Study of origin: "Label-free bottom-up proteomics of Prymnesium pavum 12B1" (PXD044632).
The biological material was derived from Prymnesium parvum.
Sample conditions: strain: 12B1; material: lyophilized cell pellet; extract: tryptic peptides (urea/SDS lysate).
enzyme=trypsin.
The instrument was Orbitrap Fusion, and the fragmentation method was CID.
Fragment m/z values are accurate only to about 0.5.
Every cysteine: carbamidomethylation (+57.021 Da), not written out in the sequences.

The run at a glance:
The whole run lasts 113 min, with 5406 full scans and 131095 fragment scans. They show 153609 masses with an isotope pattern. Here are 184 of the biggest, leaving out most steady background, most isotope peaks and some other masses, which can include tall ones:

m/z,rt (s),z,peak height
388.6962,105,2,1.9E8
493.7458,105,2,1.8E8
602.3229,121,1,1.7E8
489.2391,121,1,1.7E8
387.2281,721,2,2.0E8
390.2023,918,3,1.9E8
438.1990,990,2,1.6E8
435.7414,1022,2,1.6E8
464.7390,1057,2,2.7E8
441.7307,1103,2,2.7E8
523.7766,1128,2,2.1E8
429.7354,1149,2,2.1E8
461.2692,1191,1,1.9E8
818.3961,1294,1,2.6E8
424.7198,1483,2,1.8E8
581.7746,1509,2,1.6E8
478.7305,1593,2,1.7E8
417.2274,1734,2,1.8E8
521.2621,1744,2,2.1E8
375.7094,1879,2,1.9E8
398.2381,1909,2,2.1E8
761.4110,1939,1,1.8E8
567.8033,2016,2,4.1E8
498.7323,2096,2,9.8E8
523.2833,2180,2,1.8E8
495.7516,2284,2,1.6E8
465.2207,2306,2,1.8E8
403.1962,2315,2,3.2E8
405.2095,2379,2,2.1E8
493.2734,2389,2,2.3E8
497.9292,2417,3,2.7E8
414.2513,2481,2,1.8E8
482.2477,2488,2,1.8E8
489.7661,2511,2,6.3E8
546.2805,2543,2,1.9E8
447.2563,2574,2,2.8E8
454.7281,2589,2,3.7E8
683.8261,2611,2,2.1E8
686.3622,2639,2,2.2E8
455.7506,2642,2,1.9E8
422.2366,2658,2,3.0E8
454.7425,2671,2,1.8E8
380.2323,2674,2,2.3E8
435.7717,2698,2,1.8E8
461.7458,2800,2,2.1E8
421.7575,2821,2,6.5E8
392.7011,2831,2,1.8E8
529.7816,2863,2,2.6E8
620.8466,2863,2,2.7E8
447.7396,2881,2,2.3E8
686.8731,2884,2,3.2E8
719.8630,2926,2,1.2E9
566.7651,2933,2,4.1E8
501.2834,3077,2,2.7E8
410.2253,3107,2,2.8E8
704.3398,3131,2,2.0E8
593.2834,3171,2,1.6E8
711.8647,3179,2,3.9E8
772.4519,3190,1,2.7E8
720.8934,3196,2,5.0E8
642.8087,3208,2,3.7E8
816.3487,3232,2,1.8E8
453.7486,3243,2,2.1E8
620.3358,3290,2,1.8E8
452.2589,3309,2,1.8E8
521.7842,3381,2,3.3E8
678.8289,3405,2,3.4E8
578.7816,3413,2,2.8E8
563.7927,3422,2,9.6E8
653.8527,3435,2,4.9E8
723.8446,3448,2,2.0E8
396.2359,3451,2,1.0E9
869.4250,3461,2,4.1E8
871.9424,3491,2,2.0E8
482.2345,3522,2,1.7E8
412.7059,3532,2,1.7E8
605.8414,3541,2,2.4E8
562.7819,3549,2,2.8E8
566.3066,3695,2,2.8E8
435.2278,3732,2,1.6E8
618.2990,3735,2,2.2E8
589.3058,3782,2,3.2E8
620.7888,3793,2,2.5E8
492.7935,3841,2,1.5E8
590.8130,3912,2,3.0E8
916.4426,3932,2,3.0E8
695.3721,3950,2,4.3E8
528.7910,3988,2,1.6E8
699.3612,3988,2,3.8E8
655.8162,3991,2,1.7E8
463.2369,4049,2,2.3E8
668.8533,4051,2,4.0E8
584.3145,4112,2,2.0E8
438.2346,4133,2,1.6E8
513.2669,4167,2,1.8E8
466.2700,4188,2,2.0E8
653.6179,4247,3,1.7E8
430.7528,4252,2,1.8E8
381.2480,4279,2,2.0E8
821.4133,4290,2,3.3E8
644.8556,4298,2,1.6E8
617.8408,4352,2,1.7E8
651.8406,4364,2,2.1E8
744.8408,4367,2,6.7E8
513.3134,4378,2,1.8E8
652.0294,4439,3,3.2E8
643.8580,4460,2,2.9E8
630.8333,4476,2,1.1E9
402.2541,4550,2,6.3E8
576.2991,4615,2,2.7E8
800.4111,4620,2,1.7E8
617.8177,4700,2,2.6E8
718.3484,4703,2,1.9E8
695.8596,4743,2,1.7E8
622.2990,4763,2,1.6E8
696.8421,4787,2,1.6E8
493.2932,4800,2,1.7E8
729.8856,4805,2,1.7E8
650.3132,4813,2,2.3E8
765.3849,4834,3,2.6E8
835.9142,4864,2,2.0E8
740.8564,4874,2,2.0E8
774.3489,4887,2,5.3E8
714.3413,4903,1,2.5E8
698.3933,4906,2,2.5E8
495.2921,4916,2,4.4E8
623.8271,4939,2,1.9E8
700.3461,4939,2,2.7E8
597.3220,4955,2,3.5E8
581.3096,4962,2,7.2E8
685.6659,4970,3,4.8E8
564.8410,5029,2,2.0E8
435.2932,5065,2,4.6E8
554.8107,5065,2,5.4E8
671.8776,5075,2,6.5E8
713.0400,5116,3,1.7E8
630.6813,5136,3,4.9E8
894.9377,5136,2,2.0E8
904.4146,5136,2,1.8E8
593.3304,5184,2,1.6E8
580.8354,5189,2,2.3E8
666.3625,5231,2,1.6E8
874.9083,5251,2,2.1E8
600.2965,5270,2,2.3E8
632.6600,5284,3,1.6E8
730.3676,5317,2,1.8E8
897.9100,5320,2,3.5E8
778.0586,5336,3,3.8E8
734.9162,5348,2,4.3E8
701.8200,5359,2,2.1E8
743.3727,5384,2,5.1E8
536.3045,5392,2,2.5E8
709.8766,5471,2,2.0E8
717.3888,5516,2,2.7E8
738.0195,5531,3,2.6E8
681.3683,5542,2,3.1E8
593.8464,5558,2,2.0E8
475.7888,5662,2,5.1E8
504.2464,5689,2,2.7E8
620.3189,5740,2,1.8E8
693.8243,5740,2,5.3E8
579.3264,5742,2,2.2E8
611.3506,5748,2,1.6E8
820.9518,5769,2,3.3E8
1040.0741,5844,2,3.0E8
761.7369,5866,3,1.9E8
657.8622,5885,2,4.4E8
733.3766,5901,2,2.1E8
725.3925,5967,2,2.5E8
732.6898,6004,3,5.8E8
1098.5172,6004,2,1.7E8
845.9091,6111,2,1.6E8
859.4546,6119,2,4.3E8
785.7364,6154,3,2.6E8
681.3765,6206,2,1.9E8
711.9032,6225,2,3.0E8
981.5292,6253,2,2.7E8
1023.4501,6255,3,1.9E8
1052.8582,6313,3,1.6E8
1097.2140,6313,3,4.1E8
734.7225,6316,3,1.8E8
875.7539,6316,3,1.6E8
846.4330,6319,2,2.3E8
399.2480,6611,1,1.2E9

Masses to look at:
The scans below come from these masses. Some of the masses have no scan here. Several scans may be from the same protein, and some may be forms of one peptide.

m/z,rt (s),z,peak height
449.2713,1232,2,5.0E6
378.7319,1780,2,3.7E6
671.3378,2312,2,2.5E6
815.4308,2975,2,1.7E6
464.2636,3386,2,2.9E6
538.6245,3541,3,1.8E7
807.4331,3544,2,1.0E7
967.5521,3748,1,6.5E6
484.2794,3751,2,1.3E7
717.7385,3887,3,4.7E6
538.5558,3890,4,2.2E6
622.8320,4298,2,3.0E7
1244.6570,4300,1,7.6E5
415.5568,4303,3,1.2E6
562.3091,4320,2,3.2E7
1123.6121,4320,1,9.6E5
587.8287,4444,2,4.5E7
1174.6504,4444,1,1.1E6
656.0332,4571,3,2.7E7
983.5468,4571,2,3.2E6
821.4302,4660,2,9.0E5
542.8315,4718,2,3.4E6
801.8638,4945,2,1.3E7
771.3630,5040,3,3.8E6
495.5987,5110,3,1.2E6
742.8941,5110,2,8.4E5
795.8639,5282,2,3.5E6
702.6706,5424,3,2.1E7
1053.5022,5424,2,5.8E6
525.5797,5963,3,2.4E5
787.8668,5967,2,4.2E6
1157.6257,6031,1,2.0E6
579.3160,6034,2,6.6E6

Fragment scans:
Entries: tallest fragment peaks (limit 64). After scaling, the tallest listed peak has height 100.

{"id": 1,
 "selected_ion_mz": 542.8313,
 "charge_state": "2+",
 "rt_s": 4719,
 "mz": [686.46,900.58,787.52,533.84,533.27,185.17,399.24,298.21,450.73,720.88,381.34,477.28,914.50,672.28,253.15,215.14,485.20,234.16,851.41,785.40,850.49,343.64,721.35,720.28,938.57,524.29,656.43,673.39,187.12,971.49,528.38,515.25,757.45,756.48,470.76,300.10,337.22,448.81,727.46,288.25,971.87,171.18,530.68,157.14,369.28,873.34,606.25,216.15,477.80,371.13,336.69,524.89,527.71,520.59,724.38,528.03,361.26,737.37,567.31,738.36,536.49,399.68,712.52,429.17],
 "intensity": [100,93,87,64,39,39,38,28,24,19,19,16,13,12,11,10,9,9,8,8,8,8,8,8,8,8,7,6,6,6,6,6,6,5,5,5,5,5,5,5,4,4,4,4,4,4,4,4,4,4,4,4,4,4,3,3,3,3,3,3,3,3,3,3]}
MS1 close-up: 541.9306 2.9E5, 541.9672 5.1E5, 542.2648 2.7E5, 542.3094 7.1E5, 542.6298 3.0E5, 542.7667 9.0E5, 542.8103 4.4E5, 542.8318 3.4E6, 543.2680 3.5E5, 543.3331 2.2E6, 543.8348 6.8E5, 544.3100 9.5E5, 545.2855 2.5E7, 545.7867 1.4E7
Possible peptides: {"IAITPIDTLK": "99%"}
Protein: ADP,ATP carrier protein (AB1Y20_023383, A0AB34JGU7)
Assignments: 157.14: a2; 185.17: b2; 298.21: b3; 361.26: y3; 381.34: b4-H2O; 399.24: b4; 450.73: y8++; 477.28: y9-H2O++; 533.84: precursor-H2O++; 686.46: y6; 724.38: b7; 787.52: y7; 900.58: y8; 938.57: b9

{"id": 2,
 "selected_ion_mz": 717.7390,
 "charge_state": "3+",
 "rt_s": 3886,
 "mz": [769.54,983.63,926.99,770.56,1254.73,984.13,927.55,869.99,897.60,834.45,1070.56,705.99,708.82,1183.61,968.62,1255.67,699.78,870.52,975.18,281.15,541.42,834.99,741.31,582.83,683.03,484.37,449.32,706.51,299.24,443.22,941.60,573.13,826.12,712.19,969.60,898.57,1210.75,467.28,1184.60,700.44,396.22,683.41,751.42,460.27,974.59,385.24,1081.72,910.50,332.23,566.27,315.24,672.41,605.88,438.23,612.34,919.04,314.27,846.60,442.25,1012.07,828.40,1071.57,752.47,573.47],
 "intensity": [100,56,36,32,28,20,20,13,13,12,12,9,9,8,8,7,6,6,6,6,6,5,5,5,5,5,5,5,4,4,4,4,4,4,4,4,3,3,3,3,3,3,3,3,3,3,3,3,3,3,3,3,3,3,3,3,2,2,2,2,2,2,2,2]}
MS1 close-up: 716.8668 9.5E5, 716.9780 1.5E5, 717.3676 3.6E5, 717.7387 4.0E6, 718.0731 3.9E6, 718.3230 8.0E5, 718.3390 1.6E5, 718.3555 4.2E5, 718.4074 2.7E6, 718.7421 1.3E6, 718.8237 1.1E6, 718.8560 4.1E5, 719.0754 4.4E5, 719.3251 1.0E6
Possible peptides: {"GKLNAQESIELAKPVIQQGK": "99%"}
Protein: Clathrin heavy chain linker core motif domain-containing protein (AB1Y20_005213, A0AB34J3M4)
Assignments: 299.24: b3; 315.24: y3-NH3; 332.23: y3; 396.22: b4-NH3; 443.22: y4-NH3; 449.32: y8++; 460.27: y4; 467.28: b5-NH3; 484.37: b5; 541.42: y10++; 573.47: y5; 605.88: y11++; 612.34: b6; 672.41: y6; 705.99: y13++; 769.54: y7; 828.40: b8; 834.45: y15++; 846.60: b16++; 869.99: y16++; 897.60: y8; 898.57: y8 isotope; 910.50: b17++; 926.99: y17++; 941.60: b9; 968.62: y9; 969.60: y9 isotope; 983.63: y18++; 1070.56: b10; 1071.57: b10 isotope; 1081.72: y10; 1183.61: b11; 1184.60: b11 isotope; 1210.75: y11; 1254.73: b12; 1255.67: b12 isotope

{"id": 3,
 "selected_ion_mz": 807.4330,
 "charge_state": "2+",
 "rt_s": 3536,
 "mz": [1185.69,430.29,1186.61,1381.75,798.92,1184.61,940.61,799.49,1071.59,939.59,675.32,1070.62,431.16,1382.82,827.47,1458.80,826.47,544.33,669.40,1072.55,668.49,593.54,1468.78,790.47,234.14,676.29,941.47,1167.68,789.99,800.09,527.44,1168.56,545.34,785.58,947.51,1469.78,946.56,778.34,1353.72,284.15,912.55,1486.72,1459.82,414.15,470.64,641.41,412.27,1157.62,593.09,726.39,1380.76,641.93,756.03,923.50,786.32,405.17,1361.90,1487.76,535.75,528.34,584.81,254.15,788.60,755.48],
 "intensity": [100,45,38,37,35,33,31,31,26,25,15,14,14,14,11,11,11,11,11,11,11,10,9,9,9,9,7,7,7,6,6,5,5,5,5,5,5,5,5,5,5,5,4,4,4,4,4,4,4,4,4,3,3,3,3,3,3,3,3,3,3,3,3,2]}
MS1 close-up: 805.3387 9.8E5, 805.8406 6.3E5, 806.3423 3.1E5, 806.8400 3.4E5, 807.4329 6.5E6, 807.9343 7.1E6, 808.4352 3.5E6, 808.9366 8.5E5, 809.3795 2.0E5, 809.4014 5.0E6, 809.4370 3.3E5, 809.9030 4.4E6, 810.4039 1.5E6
Possible peptides: {"RPITAESAIMNPVSK": "99%"}
Protein: Clathrin heavy chain linker core motif domain-containing protein (AB1Y20_005213, A0AB34J3M4)
Assignments: 234.14: y2; 254.15: b2; 412.27: y4-H2O; 430.29: y4; 431.16: y4 isotope; 544.33: y5; 641.41: b12++; 668.49: b6; 675.32: y6; 755.48: b7; 788.60: y7; 798.92: precursor-H2O++; 826.47: b8; 939.59: b9; 946.56: y9; 1070.62: b10; 1167.68: b11-NH3; 1168.56: b11-NH3 isotope; 1184.61: b11; 1380.76: b13

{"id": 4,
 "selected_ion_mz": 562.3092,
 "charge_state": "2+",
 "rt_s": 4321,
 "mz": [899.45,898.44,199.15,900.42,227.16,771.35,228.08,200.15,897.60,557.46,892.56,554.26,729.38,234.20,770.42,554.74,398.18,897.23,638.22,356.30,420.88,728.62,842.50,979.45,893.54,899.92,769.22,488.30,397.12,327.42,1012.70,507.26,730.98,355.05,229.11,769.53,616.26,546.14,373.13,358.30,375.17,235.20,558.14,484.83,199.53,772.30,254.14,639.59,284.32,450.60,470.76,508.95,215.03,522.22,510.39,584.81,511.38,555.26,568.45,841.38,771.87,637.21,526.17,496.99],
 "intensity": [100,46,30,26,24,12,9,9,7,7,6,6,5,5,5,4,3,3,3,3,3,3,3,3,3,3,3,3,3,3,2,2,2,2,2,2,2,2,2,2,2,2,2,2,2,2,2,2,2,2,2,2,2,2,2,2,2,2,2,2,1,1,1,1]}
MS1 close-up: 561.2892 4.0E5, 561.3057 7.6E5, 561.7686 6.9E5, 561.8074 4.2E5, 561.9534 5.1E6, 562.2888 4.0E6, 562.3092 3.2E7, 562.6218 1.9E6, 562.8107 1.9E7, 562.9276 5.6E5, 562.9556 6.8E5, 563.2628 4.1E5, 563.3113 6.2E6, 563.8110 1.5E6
Possible peptides: {"IIGAMQLYSK": "99%"}
Protein: Clathrin heavy chain linker core motif domain-containing protein (AB1Y20_005213, A0AB34J3M4)
Assignments: 199.15: a2; 227.16: b2; 234.20: y2; 327.42: a4; 355.05: b4; 397.12: y3; 420.88: y7++; 638.22: y5; 897.60: y8

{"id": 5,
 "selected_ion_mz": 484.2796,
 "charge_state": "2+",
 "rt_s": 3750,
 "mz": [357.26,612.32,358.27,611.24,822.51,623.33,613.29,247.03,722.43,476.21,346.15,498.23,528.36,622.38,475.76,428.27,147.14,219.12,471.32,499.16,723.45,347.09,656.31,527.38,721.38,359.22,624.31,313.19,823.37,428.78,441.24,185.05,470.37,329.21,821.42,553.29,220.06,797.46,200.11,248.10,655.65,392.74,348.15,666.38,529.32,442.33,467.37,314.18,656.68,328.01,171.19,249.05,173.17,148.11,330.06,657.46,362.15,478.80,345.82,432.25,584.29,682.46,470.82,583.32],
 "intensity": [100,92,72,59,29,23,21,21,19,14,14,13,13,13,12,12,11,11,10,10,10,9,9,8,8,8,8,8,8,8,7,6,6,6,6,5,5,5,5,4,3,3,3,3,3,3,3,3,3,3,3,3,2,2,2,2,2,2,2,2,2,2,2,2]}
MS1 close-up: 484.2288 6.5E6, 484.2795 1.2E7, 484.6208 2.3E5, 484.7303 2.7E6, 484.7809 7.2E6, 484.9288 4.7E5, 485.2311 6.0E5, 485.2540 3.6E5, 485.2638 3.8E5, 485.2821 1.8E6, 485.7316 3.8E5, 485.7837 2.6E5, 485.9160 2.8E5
Possible peptides: {"(ac)-AAQQGLPIK": "99%"}
Protein: Clathrin heavy chain linker core motif domain-containing protein (AB1Y20_005213, A0AB34J3M4)
Assignments: 147.14: y1; 185.05: b2; 313.19: b3; 357.26: y3; 441.24: b4; 470.37: y4; 498.23: b5; 527.38: y5; 611.24: b6; 821.42: b8

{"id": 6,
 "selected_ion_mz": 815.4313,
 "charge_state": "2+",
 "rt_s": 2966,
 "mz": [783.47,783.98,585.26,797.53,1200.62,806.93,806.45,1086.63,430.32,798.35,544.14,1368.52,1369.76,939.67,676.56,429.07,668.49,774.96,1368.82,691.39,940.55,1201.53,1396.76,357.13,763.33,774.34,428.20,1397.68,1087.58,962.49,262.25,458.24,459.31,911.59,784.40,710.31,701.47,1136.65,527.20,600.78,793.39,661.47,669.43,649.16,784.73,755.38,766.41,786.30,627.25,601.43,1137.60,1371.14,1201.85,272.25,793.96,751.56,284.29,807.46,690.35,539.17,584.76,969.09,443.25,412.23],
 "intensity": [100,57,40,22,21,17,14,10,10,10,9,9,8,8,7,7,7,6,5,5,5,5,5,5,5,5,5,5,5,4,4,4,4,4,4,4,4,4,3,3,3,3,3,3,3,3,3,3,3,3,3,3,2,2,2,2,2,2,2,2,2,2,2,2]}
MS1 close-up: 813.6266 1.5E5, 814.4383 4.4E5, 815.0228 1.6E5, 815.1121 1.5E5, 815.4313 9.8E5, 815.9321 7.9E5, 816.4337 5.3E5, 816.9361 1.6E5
Relative to scan 3, this peptide measures about 16.00 Da heavier. Shared peaks include that scan's b6, b7, b9 and y4. Moved by the same mass: scan 3's b10 to 1086.63, b11 to 1200.62, b13 to 1396.76, y6 to 691.39, y9 to 962.49.
Possible peptides: {"RPITAESAIM(ox)NPVSK": "99%"}
Protein: Clathrin heavy chain linker core motif domain-containing protein (AB1Y20_005213, A0AB34J3M4)
Assignments: 412.23: y4-H2O; 430.32: y4; 668.49: b6; 669.43: b6 isotope; 691.39: y6; 755.38: b7; 806.45: precursor-H2O++; 911.59: a9; 939.67: b9; 940.55: b9 isotope; 962.49: y9; 1086.63: b10; 1087.58: b10 isotope; 1200.62: b11; 1201.53: b11 isotope; 1368.82: a13; 1396.76: b13; 1397.68: b13 isotope

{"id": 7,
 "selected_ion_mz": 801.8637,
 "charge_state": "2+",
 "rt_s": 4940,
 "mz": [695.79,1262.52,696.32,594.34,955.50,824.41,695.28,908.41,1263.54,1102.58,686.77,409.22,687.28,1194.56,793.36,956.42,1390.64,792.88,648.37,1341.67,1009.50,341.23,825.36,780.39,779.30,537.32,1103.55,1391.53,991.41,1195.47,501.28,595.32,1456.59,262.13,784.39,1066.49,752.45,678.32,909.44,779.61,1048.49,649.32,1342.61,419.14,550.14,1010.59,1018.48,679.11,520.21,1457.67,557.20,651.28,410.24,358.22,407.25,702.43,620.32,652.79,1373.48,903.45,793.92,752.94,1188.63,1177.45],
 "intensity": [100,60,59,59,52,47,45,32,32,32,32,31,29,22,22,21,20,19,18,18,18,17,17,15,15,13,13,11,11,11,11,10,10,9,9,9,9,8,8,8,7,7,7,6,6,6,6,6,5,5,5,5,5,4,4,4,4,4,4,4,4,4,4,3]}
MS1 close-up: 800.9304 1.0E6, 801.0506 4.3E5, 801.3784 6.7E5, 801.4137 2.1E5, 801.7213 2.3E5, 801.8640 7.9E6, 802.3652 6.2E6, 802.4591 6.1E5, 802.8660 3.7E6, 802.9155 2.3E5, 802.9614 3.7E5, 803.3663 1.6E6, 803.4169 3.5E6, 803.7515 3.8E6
Possible peptides: {"VIQCFMETGQFDK": "99%"}
Protein: Clathrin heavy chain linker core motif domain-containing protein (AB1Y20_005213, A0AB34J3M4)
Assignments: 262.13: y2; 341.23: b3; 409.22: y3; 410.24: y3 isotope; 501.28: b4; 520.21: y4-NH3; 537.32: y4; 594.34: y5; 595.32: y5 isotope; 620.32: a5; 648.37: b5; 649.32: b5 isotope; 678.32: y6-NH3; 695.28: y6; 695.79: y11++; 752.45: y12++; 779.30: b6; 792.88: precursor-H2O++; 824.41: y7; 825.36: y7 isotope; 908.41: b7; 909.44: b7 isotope; 955.50: y8; 956.42: y8 isotope; 991.41: b8-H2O; 1009.50: b8; 1010.59: b8 isotope; 1048.49: b9-H2O; 1066.49: b9; 1102.58: y9; 1103.55: y9 isotope; 1177.45: b10-NH3; 1194.56: b10; 1195.47: b10 isotope; 1262.52: y10; 1263.54: y10 isotope; 1341.67: b11; 1342.61: b11 isotope; 1390.64: y11; 1391.53: y11 isotope; 1456.59: b12; 1457.67: b12 isotope

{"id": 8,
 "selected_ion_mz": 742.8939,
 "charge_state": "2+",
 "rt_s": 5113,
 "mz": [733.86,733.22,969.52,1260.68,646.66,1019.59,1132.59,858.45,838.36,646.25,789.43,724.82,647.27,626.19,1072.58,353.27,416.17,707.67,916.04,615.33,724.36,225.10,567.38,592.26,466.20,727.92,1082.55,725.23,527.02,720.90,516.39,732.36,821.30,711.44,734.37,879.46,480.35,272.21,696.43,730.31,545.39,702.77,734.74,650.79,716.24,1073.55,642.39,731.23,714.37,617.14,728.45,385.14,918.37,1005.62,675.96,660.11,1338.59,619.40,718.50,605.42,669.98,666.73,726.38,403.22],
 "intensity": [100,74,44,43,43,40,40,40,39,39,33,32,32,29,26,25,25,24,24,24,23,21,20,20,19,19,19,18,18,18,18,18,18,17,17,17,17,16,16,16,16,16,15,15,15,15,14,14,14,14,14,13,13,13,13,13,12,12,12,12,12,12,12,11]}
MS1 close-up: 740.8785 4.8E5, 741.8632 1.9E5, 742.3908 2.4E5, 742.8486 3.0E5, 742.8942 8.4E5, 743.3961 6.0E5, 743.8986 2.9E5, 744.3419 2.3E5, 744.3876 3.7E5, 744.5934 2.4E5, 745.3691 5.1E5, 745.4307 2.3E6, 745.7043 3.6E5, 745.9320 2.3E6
Possible peptides: {"SHQLTEPVIFWK": "99%"}
Protein: Clathrin heavy chain linker core motif domain-containing protein (AB1Y20_005213, A0AB34J3M4)
Assignments: 225.10: b2; 353.27: b3; 466.20: b4; 480.35: y3; 567.38: b5; 669.98: b11++; 696.43: b6; 733.86: precursor-H2O++; 789.43: y6; 918.37: y7; 1005.62: b9; 1019.59: y8; 1132.59: y9; 1260.68: y10; 1338.59: b11

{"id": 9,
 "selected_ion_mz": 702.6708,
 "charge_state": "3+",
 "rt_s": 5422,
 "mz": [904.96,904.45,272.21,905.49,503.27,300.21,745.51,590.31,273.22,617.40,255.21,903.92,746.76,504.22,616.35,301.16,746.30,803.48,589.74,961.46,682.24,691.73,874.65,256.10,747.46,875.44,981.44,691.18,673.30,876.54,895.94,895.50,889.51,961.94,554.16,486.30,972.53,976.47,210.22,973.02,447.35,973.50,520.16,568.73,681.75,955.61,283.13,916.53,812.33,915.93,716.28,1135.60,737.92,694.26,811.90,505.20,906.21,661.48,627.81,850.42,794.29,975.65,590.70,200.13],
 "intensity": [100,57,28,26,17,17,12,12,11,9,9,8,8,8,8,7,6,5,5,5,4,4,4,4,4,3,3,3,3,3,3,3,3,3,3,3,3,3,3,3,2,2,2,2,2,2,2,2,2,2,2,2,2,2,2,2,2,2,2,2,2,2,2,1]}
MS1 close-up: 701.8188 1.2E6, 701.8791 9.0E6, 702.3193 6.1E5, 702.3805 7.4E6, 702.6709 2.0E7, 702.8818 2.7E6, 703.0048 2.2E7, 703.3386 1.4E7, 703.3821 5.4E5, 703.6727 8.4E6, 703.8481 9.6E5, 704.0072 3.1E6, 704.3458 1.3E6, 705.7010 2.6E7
Possible peptides: {"WIGEDKLECTEELGDAIK": "99%"}
Protein: Clathrin heavy chain linker core motif domain-containing protein (AB1Y20_005213, A0AB34J3M4)
Assignments: 272.21: a2; 300.21: b2; 503.27: y5; 504.22: y5 isotope; 616.35: y6; 745.51: y7; 903.92: y16++; 1135.60: y10

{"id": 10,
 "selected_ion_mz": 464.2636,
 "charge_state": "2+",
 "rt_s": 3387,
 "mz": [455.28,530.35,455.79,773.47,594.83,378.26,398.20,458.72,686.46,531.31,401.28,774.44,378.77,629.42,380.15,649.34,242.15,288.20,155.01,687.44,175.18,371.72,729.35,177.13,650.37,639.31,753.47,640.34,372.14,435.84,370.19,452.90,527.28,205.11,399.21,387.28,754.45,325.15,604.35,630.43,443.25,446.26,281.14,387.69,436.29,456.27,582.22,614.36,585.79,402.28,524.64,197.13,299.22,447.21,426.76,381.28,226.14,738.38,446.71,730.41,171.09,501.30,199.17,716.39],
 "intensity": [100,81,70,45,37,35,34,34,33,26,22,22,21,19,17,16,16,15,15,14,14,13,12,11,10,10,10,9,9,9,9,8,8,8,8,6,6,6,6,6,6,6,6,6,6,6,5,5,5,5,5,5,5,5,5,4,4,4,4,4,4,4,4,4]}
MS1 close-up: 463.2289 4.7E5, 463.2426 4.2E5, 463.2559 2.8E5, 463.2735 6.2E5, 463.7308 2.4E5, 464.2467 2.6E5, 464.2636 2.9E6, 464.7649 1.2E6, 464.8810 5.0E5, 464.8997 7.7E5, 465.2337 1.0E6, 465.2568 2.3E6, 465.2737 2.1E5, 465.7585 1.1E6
Possible peptides: {"GPSGVELLR": "99%"}
Protein: ADP,ATP carrier protein (AB1Y20_023383, A0AB34JGU7)
Assignments: 155.01: b2; 175.18: y1; 242.15: b3; 281.14: b4-H2O; 288.20: y2; 299.22: b4; 370.19: a5; 380.15: b5-H2O; 381.28: b5-H2O isotope; 387.28: y7++; 398.20: b5; 399.21: b5 isotope; 401.28: y3; 402.28: y3 isotope; 435.84: y8++; 455.28: precursor-H2O++; 527.28: b6; 530.35: y4; 531.31: y4 isotope; 629.42: y5; 630.43: y5 isotope; 686.46: y6; 687.44: y6 isotope; 753.47: b8; 773.47: y7; 774.44: y7 isotope

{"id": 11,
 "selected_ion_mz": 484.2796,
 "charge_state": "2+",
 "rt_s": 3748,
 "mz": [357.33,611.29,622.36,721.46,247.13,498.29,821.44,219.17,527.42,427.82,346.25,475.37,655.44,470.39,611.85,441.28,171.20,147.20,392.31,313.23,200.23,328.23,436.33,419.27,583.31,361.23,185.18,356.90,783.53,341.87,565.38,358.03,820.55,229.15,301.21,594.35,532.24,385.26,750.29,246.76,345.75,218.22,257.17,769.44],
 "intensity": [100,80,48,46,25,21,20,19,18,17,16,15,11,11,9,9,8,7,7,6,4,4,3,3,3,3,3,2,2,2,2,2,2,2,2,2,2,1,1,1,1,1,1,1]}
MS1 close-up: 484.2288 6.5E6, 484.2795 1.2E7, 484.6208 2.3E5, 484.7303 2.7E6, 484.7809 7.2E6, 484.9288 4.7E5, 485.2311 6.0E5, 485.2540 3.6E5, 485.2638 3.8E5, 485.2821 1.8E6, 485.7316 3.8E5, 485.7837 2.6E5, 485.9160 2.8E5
The same precursor as scan 5 and at about the same time. Recurring here: that scan's b4, b5, b6, b8, y1, y3, y4 and y5.
Possible peptides: {"(ac)-AAQQGLPIK": "99%"}
Protein: Clathrin heavy chain linker core motif domain-containing protein (AB1Y20_005213, A0AB34J3M4)
Assignments: 147.20: y1; 185.18: b2; 313.23: b3; 328.23: y6++; 357.33: y3; 392.31: y7++; 427.82: y8++; 441.28: b4; 470.39: y4; 475.37: precursor-H2O++; 498.29: b5; 527.42: y5; 583.31: a6; 611.29: b6; 655.44: y6; 783.53: y7; 821.44: b8

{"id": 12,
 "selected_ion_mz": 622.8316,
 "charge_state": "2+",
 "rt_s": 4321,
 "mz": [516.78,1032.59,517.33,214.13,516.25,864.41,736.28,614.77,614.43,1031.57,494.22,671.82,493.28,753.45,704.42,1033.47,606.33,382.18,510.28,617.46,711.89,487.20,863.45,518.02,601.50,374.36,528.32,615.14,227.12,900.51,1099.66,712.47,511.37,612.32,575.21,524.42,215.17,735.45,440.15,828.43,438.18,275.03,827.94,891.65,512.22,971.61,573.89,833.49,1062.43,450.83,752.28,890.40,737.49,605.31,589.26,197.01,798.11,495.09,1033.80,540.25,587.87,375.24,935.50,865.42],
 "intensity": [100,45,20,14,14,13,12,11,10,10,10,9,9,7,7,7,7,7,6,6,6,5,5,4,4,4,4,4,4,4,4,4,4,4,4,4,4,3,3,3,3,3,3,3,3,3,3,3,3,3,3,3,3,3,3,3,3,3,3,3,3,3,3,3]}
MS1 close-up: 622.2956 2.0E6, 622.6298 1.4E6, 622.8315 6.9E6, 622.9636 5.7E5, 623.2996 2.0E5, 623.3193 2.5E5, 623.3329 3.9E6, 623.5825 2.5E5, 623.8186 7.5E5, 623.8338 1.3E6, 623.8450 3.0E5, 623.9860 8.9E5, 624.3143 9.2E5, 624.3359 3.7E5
Possible peptides: {"VNPAGALEFAQK": "90%"}
Protein: Clathrin heavy chain linker core motif domain-containing protein (AB1Y20_005213, A0AB34J3M4)
Assignments: 197.01: b2-NH3; 214.13: b2; 382.18: b4; 493.28: y4; 510.28: b6; 516.25: y10++; 606.33: b7-NH3; 614.77: precursor-NH3++; 863.45: y8; 1031.57: y10

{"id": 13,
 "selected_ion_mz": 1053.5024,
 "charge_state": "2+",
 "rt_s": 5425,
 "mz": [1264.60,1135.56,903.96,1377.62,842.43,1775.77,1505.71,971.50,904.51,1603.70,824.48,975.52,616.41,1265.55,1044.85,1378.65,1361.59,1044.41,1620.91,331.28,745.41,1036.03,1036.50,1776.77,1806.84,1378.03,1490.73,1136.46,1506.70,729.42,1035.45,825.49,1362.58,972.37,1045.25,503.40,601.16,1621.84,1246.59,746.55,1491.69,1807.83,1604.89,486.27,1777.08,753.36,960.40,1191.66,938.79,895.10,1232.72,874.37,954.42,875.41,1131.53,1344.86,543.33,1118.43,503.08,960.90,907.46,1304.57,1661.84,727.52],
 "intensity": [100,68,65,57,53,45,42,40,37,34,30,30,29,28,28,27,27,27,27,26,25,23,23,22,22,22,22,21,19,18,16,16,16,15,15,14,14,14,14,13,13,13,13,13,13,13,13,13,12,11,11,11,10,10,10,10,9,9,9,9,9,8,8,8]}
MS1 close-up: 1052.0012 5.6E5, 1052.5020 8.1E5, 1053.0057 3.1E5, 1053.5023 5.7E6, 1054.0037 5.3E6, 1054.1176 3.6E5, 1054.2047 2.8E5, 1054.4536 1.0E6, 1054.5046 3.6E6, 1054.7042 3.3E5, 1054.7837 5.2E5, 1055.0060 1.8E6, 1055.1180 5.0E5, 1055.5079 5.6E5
Same neutral mass as scan 9, in a different charge state and at about the same time. Shared peaks include that scan's y5, y6, y7, y10 and y16++.
Possible peptides: {"WIGEDKLECTEELGDAIK": "99%"}
Protein: Clathrin heavy chain linker core motif domain-containing protein (AB1Y20_005213, A0AB34J3M4)
Assignments: 331.28: y3; 486.27: b4; 503.40: y5; 601.16: b5; 616.41: y6; 729.42: b6; 745.41: y7; 746.55: y7 isotope; 753.36: y13++; 824.48: b7-H2O; 842.43: b7; 874.37: y8; 895.10: y16-H2O++; 903.96: y16++; 954.42: b8-NH3; 960.40: y17++; 971.50: b8; 972.37: b8 isotope; 975.52: y9; 1044.41: precursor-H2O++; 1131.53: b9; 1135.56: y10; 1136.46: y10 isotope; 1246.59: y11-H2O; 1264.60: y11; 1265.55: y11 isotope; 1361.59: b11; 1362.58: b11 isotope; 1377.62: y12; 1490.73: b12; 1491.69: b12 isotope; 1505.71: y13; 1506.70: y13 isotope; 1603.70: b13; 1604.89: b13 isotope; 1620.91: y14; 1621.84: y14 isotope; 1775.77: b15; 1776.77: b15 isotope; 1806.84: y16; 1807.83: y16 isotope

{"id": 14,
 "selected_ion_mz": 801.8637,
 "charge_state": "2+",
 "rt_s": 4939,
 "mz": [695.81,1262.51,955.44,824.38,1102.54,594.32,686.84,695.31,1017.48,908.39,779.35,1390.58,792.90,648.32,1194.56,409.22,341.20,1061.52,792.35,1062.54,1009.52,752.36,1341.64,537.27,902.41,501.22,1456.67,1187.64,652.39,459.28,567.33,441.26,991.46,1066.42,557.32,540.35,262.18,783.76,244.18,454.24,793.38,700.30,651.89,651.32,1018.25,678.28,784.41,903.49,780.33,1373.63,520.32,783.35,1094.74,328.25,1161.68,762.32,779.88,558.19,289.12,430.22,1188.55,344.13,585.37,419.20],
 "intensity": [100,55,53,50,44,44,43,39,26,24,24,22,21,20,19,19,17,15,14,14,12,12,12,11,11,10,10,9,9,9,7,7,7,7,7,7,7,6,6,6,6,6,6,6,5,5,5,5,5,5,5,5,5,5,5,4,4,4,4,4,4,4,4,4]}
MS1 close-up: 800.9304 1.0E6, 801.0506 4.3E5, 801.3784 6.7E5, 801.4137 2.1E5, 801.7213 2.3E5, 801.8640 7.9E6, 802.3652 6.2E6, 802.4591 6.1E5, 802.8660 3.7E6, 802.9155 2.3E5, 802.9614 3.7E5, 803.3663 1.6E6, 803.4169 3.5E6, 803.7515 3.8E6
Same precursor as scan 7 and at about the same time. The peaks in common include scan 7's y6, y7, y8, y9, y10, y11, y11++ and y12++.
Possible peptides: {"VIQCFMETGQFDK": "99%"}
Protein: Clathrin heavy chain linker core motif domain-containing protein (AB1Y20_005213, A0AB34J3M4)
Assignments: 244.18: y2-H2O; 262.18: y2; 341.20: b3; 409.22: y3; 501.22: b4; 520.32: y4-NH3; 537.27: y4; 594.32: y5; 648.32: b5; 678.28: y6-NH3; 686.84: y11-H2O++; 695.31: y6; 695.81: y11++; 752.36: y12++; 762.32: b6-NH3; 779.35: b6; 792.90: precursor-H2O++; 824.38: y7; 908.39: b7; 955.44: y8; 991.46: b8-H2O; 1009.52: b8; 1066.42: b9; 1102.54: y9; 1194.56: b10; 1262.51: y10; 1341.64: b11; 1373.63: y11-NH3; 1390.58: y11; 1456.67: b12

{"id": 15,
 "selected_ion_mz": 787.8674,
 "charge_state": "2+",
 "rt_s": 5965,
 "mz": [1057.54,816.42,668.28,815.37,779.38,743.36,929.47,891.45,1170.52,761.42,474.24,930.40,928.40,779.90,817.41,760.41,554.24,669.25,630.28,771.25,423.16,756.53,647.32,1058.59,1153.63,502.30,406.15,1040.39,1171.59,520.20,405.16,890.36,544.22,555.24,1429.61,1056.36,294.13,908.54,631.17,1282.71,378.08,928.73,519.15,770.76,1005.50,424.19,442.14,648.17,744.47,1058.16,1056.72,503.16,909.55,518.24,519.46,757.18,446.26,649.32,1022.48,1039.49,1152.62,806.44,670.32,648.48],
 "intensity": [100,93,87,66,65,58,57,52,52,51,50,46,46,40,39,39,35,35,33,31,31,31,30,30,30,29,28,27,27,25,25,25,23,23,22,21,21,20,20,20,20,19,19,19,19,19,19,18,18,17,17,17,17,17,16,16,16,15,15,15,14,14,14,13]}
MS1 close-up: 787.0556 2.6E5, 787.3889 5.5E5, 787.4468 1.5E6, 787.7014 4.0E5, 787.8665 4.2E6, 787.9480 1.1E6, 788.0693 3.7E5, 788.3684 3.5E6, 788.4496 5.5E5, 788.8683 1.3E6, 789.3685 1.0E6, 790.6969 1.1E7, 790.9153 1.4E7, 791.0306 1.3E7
Possible peptides: {"AGNYLQIFNMEM(ox)K": "95%"}
Protein: Clathrin heavy chain linker core motif domain-containing protein (AB1Y20_005213, A0AB34J3M4)
Assignments: 294.13: y2; 405.16: y3-H2O; 406.15: b4; 423.16: y3; 502.30: b5-NH3; 519.15: b5; 554.24: y4; 630.28: b6-NH3; 647.32: b6; 668.28: y5; 669.25: y5 isotope; 743.36: b7-NH3 or y12-H2O++; 760.41: b7; 815.37: y6; 890.36: b8-NH3; 928.40: y7; 1039.49: y8-NH3; 1056.36: y8; 1152.62: b10; 1429.61: y11-NH3

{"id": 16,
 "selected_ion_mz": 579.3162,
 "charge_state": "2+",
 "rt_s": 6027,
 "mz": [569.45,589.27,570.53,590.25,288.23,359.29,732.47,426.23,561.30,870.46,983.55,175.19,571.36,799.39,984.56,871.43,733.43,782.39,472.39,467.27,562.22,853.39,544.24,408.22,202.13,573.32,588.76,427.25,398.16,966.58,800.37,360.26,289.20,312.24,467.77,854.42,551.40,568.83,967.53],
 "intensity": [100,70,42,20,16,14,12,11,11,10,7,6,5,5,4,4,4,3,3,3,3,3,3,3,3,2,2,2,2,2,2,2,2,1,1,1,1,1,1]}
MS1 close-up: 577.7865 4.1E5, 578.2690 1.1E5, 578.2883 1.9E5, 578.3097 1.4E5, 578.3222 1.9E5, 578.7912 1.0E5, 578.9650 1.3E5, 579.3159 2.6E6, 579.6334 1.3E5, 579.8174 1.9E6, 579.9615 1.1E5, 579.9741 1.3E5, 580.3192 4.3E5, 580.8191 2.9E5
Possible peptides: {"(pyro)-QLSNYPLALR": "99%"}
Protein: Clathrin heavy chain linker core motif domain-containing protein (AB1Y20_005213, A0AB34J3M4)
Assignments: 175.19: y1; 288.23: y2; 312.24: b3; 359.29: y3; 360.26: y3 isotope; 398.16: a4; 408.22: b4-H2O; 426.23: b4; 427.25: b4 isotope; 467.27: y8++; 472.39: y4; 561.30: a5; 569.45: y5; 589.27: b5; 590.25: b5 isotope; 732.47: y6; 733.43: y6 isotope; 782.39: b7-NH3; 799.39: b7; 800.37: b7 isotope; 853.39: b8-NH3; 854.42: b8-NH3 isotope; 870.46: b8; 871.43: b8 isotope; 966.58: b9-NH3; 967.53: b9-NH3 isotope; 983.55: b9; 984.56: b9 isotope

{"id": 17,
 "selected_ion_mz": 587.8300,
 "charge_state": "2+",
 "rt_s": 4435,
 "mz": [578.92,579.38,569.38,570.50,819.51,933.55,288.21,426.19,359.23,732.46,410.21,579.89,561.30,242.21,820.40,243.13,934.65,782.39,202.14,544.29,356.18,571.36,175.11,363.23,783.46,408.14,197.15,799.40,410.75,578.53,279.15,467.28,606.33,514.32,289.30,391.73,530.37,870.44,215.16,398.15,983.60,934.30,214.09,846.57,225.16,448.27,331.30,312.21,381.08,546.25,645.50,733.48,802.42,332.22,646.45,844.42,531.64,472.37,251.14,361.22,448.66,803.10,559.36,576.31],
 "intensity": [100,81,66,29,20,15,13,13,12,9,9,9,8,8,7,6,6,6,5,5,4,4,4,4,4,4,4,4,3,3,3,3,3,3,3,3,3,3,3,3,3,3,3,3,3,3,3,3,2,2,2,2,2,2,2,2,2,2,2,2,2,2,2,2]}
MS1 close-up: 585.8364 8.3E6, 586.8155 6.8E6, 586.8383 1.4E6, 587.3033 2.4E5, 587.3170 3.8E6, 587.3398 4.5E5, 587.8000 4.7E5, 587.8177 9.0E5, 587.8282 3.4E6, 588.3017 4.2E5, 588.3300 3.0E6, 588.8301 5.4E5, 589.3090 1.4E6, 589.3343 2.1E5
Against scan 16, the neutral mass is about 17.03 Da heavier. The peaks in common include that scan's y1, y2, y3, y4, y5, y6 and y8++. Shifted by that mass: that scan's b5 to 606.33.
Possible peptides: {"QLSNYPLALR": "98%"}
Protein: Clathrin heavy chain linker core motif domain-containing protein (AB1Y20_005213, A0AB34J3M4)
Assignments: 175.11: y1; 214.09: a2; 225.16: b2-NH3; 242.21: b2; 288.21: y2; 312.21: b3-NH3; 359.23: y3; 426.19: b4-NH3; 467.28: y8++; 472.37: y4; 569.38: y5; 570.50: y5 isotope; 578.92: precursor-H2O++; 606.33: b5; 732.46: y6; 733.48: y6 isotope; 799.40: b7-NH3; 846.57: y7; 870.44: b8-NH3; 933.55: y8; 983.60: b9-NH3

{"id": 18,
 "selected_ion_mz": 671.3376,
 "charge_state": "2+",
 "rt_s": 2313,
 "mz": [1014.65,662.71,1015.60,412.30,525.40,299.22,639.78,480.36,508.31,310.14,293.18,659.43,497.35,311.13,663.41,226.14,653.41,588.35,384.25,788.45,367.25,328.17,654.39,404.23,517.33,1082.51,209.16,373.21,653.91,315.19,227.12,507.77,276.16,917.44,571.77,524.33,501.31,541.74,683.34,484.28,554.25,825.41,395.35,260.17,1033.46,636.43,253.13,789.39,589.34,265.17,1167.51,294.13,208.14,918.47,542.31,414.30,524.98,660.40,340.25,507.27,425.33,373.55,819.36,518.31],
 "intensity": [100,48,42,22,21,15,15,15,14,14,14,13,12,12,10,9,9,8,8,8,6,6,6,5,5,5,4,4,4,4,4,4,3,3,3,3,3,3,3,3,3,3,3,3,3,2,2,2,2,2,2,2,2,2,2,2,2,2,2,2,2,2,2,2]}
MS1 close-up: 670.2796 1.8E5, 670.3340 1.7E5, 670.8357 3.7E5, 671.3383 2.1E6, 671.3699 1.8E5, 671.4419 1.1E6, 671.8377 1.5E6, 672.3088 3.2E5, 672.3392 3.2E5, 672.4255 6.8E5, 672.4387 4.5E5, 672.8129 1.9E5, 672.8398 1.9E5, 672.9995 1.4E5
Possible peptides: {"(fo)-GNKPEEAALQTR": "75%"}
Protein: Clathrin heavy chain linker core motif domain-containing protein (AB1Y20_005213, A0AB34J3M4), if the peptide is right
Assignments: 276.16: y2; 310.14: b3-H2O; 328.17: b3; 404.23: y3; 425.33: b4; 507.77: y9++; 517.33: y4; 518.31: y4 isotope; 554.25: b5; 588.35: y5; 589.34: y5 isotope; 659.43: y6; 660.40: y6 isotope; 662.71: precursor-H2O++; 683.34: b6; 788.45: y7; 789.39: y7 isotope; 825.41: b8; 917.44: y8; 918.47: y8 isotope; 1014.65: y9; 1015.60: y9 isotope; 1167.51: b11

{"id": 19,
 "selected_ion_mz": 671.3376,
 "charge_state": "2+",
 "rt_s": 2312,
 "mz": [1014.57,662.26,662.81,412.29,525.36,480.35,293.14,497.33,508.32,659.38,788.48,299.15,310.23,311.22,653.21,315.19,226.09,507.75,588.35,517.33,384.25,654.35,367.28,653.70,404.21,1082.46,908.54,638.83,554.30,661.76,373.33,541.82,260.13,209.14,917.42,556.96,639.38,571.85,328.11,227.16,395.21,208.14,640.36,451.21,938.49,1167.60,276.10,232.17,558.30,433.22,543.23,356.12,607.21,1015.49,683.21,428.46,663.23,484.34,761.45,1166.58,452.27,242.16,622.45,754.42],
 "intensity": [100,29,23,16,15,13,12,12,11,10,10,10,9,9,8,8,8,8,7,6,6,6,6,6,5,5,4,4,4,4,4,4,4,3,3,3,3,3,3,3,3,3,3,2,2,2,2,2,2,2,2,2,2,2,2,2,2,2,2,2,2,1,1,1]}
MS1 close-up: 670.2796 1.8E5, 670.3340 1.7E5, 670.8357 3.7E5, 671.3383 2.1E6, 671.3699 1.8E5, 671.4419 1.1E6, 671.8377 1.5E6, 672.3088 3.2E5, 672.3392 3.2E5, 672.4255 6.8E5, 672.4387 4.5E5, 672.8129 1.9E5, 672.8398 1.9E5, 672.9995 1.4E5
Possible peptides: {"(fo)-GNKPEEAALQTR": "80%"}
Protein: Clathrin heavy chain linker core motif domain-containing protein (AB1Y20_005213, A0AB34J3M4), if the peptide is right
Assignments: 310.23: b3-H2O; 328.11: b3; 404.21: y3; 507.75: y9++; 517.33: y4; 554.30: b5; 571.85: y10++; 588.35: y5; 659.38: y6; 662.26: precursor-H2O++; 788.48: y7; 917.42: y8; 938.49: b9; 1014.57: y9; 1015.49: y9 isotope; 1167.60: b11

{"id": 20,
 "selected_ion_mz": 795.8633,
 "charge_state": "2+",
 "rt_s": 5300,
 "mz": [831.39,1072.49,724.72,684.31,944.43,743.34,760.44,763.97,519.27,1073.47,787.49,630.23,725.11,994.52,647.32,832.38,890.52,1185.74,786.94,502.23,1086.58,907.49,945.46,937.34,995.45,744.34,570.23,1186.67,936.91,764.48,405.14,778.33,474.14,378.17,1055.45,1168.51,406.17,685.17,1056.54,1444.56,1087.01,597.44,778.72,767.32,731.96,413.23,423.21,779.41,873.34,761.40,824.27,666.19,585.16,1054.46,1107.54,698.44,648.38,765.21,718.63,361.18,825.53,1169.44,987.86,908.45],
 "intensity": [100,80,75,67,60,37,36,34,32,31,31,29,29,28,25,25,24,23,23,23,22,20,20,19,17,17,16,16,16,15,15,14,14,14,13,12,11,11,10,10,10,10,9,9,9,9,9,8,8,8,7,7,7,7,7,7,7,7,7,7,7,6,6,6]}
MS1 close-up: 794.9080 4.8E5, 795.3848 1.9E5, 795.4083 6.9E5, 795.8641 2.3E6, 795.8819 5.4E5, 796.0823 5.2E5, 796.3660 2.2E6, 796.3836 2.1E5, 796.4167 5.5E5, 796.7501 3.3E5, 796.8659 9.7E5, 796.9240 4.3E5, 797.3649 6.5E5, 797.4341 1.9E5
Compared with scan 15, the neutral mass is about 15.99 Da heavier. The peaks in common include that scan's b5, b6, b7 and y3. Moved by the same mass: scan 15's b10 to 1168.51, y4 to 570.23, y5 to 684.31, y6 to 831.39, y7 to 944.43.
Possible peptides: {"AGNYLQIFNM(ox)EM(ox)K": "99%"}
Protein: Clathrin heavy chain linker core motif domain-containing protein (AB1Y20_005213, A0AB34J3M4)
Assignments: 378.17: a4; 405.14: y3-H2O; 423.21: y3; 502.23: b5-NH3; 519.27: b5; 570.23: y4; 630.23: b6-NH3; 647.32: b6; 648.38: b6 isotope; 666.19: y5-H2O; 684.31: y5; 685.17: y5 isotope; 731.96: y11++; 743.34: b7-NH3; 744.34: b7-NH3 isotope; 760.44: b7; 761.40: b7 isotope; 786.94: precursor-H2O++; 831.39: y6; 832.38: y6 isotope; 890.52: b8-NH3; 907.49: b8; 908.45: b8 isotope; 944.43: y7; 945.46: y7 isotope; 1054.46: y8-H2O; 1055.45: y8-NH3; 1056.54: y8-NH3 isotope; 1072.49: y8; 1073.47: y8 isotope; 1168.51: b10; 1169.44: b10 isotope; 1444.56: b12

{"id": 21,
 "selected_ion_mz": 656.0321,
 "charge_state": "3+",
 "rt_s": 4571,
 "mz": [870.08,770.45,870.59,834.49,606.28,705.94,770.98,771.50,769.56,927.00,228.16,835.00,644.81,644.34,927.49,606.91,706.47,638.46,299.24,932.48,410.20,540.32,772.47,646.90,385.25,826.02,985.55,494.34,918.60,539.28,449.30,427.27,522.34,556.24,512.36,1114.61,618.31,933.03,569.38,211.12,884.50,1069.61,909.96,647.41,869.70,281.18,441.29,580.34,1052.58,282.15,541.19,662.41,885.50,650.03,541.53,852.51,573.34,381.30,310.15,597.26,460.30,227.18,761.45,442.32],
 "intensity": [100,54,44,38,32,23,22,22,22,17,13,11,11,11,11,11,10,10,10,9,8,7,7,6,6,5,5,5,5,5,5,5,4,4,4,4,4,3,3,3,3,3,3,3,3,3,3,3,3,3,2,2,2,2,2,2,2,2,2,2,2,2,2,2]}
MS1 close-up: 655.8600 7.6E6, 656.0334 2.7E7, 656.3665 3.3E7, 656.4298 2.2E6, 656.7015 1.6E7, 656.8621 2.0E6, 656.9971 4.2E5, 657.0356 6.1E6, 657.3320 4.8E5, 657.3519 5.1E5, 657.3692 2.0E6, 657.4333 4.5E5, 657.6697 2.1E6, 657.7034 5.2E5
Relative to scan 2, the neutral mass is about 185.12 Da lighter. The peaks in common include scan 2's y4, y5, y7, y11++, y13++, y15++, y16++ and y17++. Shifted by that mass: scan 2's b5 to 299.24 (b3 here), b6 to 427.27 (b4 here), b12 to 1069.61 (b10 here).
Possible peptides: {"LNAQESIELAKPVIQQGK": "99%"}
Protein: Clathrin heavy chain linker core motif domain-containing protein (AB1Y20_005213, A0AB34J3M4)
Assignments: 211.12: b2-NH3; 228.16: b2; 281.18: b3-H2O; 299.24: b3; 427.27: b4; 460.30: y4; 539.28: b5-NH3; 556.24: b5; 573.34: y5; 606.28: y11++; 662.41: y12++; 705.94: y13++; 769.56: y7; 770.45: y14++; 834.49: y15++; 870.08: y16++; 927.00: y17++; 1069.61: b10

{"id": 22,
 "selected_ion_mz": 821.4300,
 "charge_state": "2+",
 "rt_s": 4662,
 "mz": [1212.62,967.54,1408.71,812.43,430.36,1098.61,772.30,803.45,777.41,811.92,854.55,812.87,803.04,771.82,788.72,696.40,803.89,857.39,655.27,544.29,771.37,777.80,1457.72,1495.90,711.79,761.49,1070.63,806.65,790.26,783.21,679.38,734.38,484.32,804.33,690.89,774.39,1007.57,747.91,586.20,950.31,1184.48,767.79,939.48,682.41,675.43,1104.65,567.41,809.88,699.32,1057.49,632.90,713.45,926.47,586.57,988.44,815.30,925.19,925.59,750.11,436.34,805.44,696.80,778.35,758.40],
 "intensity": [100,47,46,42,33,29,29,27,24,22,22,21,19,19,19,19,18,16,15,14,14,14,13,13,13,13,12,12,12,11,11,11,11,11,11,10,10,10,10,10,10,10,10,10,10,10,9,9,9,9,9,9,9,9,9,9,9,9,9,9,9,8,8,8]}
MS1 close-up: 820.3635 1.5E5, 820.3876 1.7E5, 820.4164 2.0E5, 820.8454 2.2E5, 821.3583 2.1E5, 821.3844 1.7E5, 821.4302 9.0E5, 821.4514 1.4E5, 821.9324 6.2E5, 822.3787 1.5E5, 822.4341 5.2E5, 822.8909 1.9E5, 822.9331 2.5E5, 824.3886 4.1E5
Relative to scan 3, the neutral mass is about 27.99 Da heavier. Recurring here: scan 3's y4, y5 and y6. Shifted by that mass: scan 3's b6 to 696.40, b8 to 854.55, b9 to 967.54, b10 to 1098.61, b11 to 1212.62.
Possible peptides: {"(fo)-RPITAESAIMNPVSK": "90%"}
Protein: Clathrin heavy chain linker core motif domain-containing protein (AB1Y20_005213, A0AB34J3M4)
Assignments: 430.36: y4; 544.29: y5; 567.41: b5; 675.43: y6; 679.38: b6-NH3; 696.40: b6; 812.43: precursor-H2O++; 854.55: b8; 967.54: b9; 1070.63: a10; 1098.61: b10; 1212.62: b11; 1408.71: b13; 1457.72: y14; 1495.90: b14

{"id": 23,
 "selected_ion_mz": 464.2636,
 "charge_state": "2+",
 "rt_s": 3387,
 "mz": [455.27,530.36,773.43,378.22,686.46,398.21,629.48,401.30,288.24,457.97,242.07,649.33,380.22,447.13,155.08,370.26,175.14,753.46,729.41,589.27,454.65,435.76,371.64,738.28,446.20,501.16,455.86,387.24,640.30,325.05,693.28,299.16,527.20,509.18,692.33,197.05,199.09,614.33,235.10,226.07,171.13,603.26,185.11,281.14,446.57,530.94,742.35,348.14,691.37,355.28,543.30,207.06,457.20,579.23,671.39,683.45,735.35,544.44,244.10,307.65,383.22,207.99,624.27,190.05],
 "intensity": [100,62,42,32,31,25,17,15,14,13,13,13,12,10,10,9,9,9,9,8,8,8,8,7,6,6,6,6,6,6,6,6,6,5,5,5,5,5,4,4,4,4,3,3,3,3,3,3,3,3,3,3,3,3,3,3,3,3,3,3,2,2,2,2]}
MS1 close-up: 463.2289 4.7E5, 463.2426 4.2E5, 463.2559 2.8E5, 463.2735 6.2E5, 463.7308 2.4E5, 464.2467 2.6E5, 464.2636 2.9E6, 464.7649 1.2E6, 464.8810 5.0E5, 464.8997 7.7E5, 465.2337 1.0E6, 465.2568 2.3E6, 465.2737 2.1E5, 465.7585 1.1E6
Same precursor as scan 10 and at about the same time. Shared peaks include that scan's b8, y1, y2, y3, y4, y5, y6 and y7.
Possible peptides: {"GPSGVELLR": "99%"}
Protein: ADP,ATP carrier protein (AB1Y20_023383, A0AB34JGU7)
Assignments: 155.08: b2; 175.14: y1; 242.07: b3; 281.14: b4-H2O; 288.24: y2; 299.16: b4; 370.26: a5; 378.22: y7-H2O++; 380.22: b5-H2O; 398.21: b5; 401.30: y3; 455.27: precursor-H2O++; 509.18: b6-H2O; 527.20: b6; 530.36: y4; 629.48: y5; 640.30: b7; 686.46: y6; 735.35: b8-H2O; 753.46: b8; 773.43: y7

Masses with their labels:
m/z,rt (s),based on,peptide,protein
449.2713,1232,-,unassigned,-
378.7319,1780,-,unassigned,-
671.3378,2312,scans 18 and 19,(fo)-GNKPEEAALQTR (uncertain),"Clathrin heavy chain linker core motif domain-containing protein (A0AB34J3M4), if the peptide is right"
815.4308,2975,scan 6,RPITAESAIM(ox)NPVSK,Clathrin heavy chain linker core motif domain-containing protein (A0AB34J3M4)
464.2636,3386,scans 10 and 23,GPSGVELLR,"ADP,ATP carrier protein (A0AB34JGU7)"
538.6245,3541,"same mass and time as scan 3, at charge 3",RPITAESAIMNPVSK,Clathrin heavy chain linker core motif domain-containing protein (A0AB34J3M4)
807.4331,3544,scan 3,RPITAESAIMNPVSK,Clathrin heavy chain linker core motif domain-containing protein (A0AB34J3M4)
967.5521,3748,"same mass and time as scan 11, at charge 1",(ac)-AAQQGLPIK,Clathrin heavy chain linker core motif domain-containing protein (A0AB34J3M4)
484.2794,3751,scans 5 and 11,(ac)-AAQQGLPIK,Clathrin heavy chain linker core motif domain-containing protein (A0AB34J3M4)
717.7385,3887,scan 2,GKLNAQESIELAKPVIQQGK,Clathrin heavy chain linker core motif domain-containing protein (A0AB34J3M4)
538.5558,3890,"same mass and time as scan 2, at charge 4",GKLNAQESIELAKPVIQQGK,Clathrin heavy chain linker core motif domain-containing protein (A0AB34J3M4)
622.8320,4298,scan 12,VNPAGALEFAQK,Clathrin heavy chain linker core motif domain-containing protein (A0AB34J3M4)
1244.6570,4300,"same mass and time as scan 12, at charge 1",VNPAGALEFAQK,Clathrin heavy chain linker core motif domain-containing protein (A0AB34J3M4)
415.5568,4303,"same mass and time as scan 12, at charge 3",VNPAGALEFAQK,Clathrin heavy chain linker core motif domain-containing protein (A0AB34J3M4)
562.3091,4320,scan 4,IIGAMQLYSK,Clathrin heavy chain linker core motif domain-containing protein (A0AB34J3M4)
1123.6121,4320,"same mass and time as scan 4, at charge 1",IIGAMQLYSK,Clathrin heavy chain linker core motif domain-containing protein (A0AB34J3M4)
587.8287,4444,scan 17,QLSNYPLALR,Clathrin heavy chain linker core motif domain-containing protein (A0AB34J3M4)
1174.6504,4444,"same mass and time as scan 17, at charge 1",QLSNYPLALR,Clathrin heavy chain linker core motif domain-containing protein (A0AB34J3M4)
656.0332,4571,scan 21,LNAQESIELAKPVIQQGK,Clathrin heavy chain linker core motif domain-containing protein (A0AB34J3M4)
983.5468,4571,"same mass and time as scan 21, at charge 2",LNAQESIELAKPVIQQGK,Clathrin heavy chain linker core motif domain-containing protein (A0AB34J3M4)
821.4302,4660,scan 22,(fo)-RPITAESAIMNPVSK,Clathrin heavy chain linker core motif domain-containing protein (A0AB34J3M4)
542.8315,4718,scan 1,IAITPIDTLK,"ADP,ATP carrier protein (A0AB34JGU7)"
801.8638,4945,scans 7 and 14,VIQCFMETGQFDK,Clathrin heavy chain linker core motif domain-containing protein (A0AB34J3M4)
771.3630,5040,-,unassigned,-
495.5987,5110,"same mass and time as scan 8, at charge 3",SHQLTEPVIFWK,Clathrin heavy chain linker core motif domain-containing protein (A0AB34J3M4)
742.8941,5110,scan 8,SHQLTEPVIFWK,Clathrin heavy chain linker core motif domain-containing protein (A0AB34J3M4)
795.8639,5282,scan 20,AGNYLQIFNM(ox)EM(ox)K,Clathrin heavy chain linker core motif domain-containing protein (A0AB34J3M4)
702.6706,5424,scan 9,WIGEDKLECTEELGDAIK,Clathrin heavy chain linker core motif domain-containing protein (A0AB34J3M4)
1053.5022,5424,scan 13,WIGEDKLECTEELGDAIK,Clathrin heavy chain linker core motif domain-containing protein (A0AB34J3M4)
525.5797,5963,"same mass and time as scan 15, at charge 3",AGNYLQIFNMEM(ox)K,Clathrin heavy chain linker core motif domain-containing protein (A0AB34J3M4)
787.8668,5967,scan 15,AGNYLQIFNMEM(ox)K,Clathrin heavy chain linker core motif domain-containing protein (A0AB34J3M4)
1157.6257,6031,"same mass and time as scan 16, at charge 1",(pyro)-QLSNYPLALR,Clathrin heavy chain linker core motif domain-containing protein (A0AB34J3M4)
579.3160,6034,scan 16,(pyro)-QLSNYPLALR,Clathrin heavy chain linker core motif domain-containing protein (A0AB34J3M4)

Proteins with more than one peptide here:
- Scans 1, 10 and 23: 2 peptides of ADP,ATP carrier protein (AB1Y20_023383, A0AB34JGU7). These scans cover residues 134-143 and 150-158 of its 307 residues.
- Scans 2, 3, 4, 5, 6, 7, 8, 9, 11, 12, 13, 14, 15, 16, 17, 20, 21 and 22: 11 peptides of Clathrin heavy chain linker core motif domain-containing protein (AB1Y20_005213, A0AB34J3M4). These scans cover residues 2-10, 66-80, 86-98, 103-114, 181-190, 347-356, 431-450, 457-474, 494-506 and 530-541 of its 603 residues. Scans 18 and 19 may belong here too.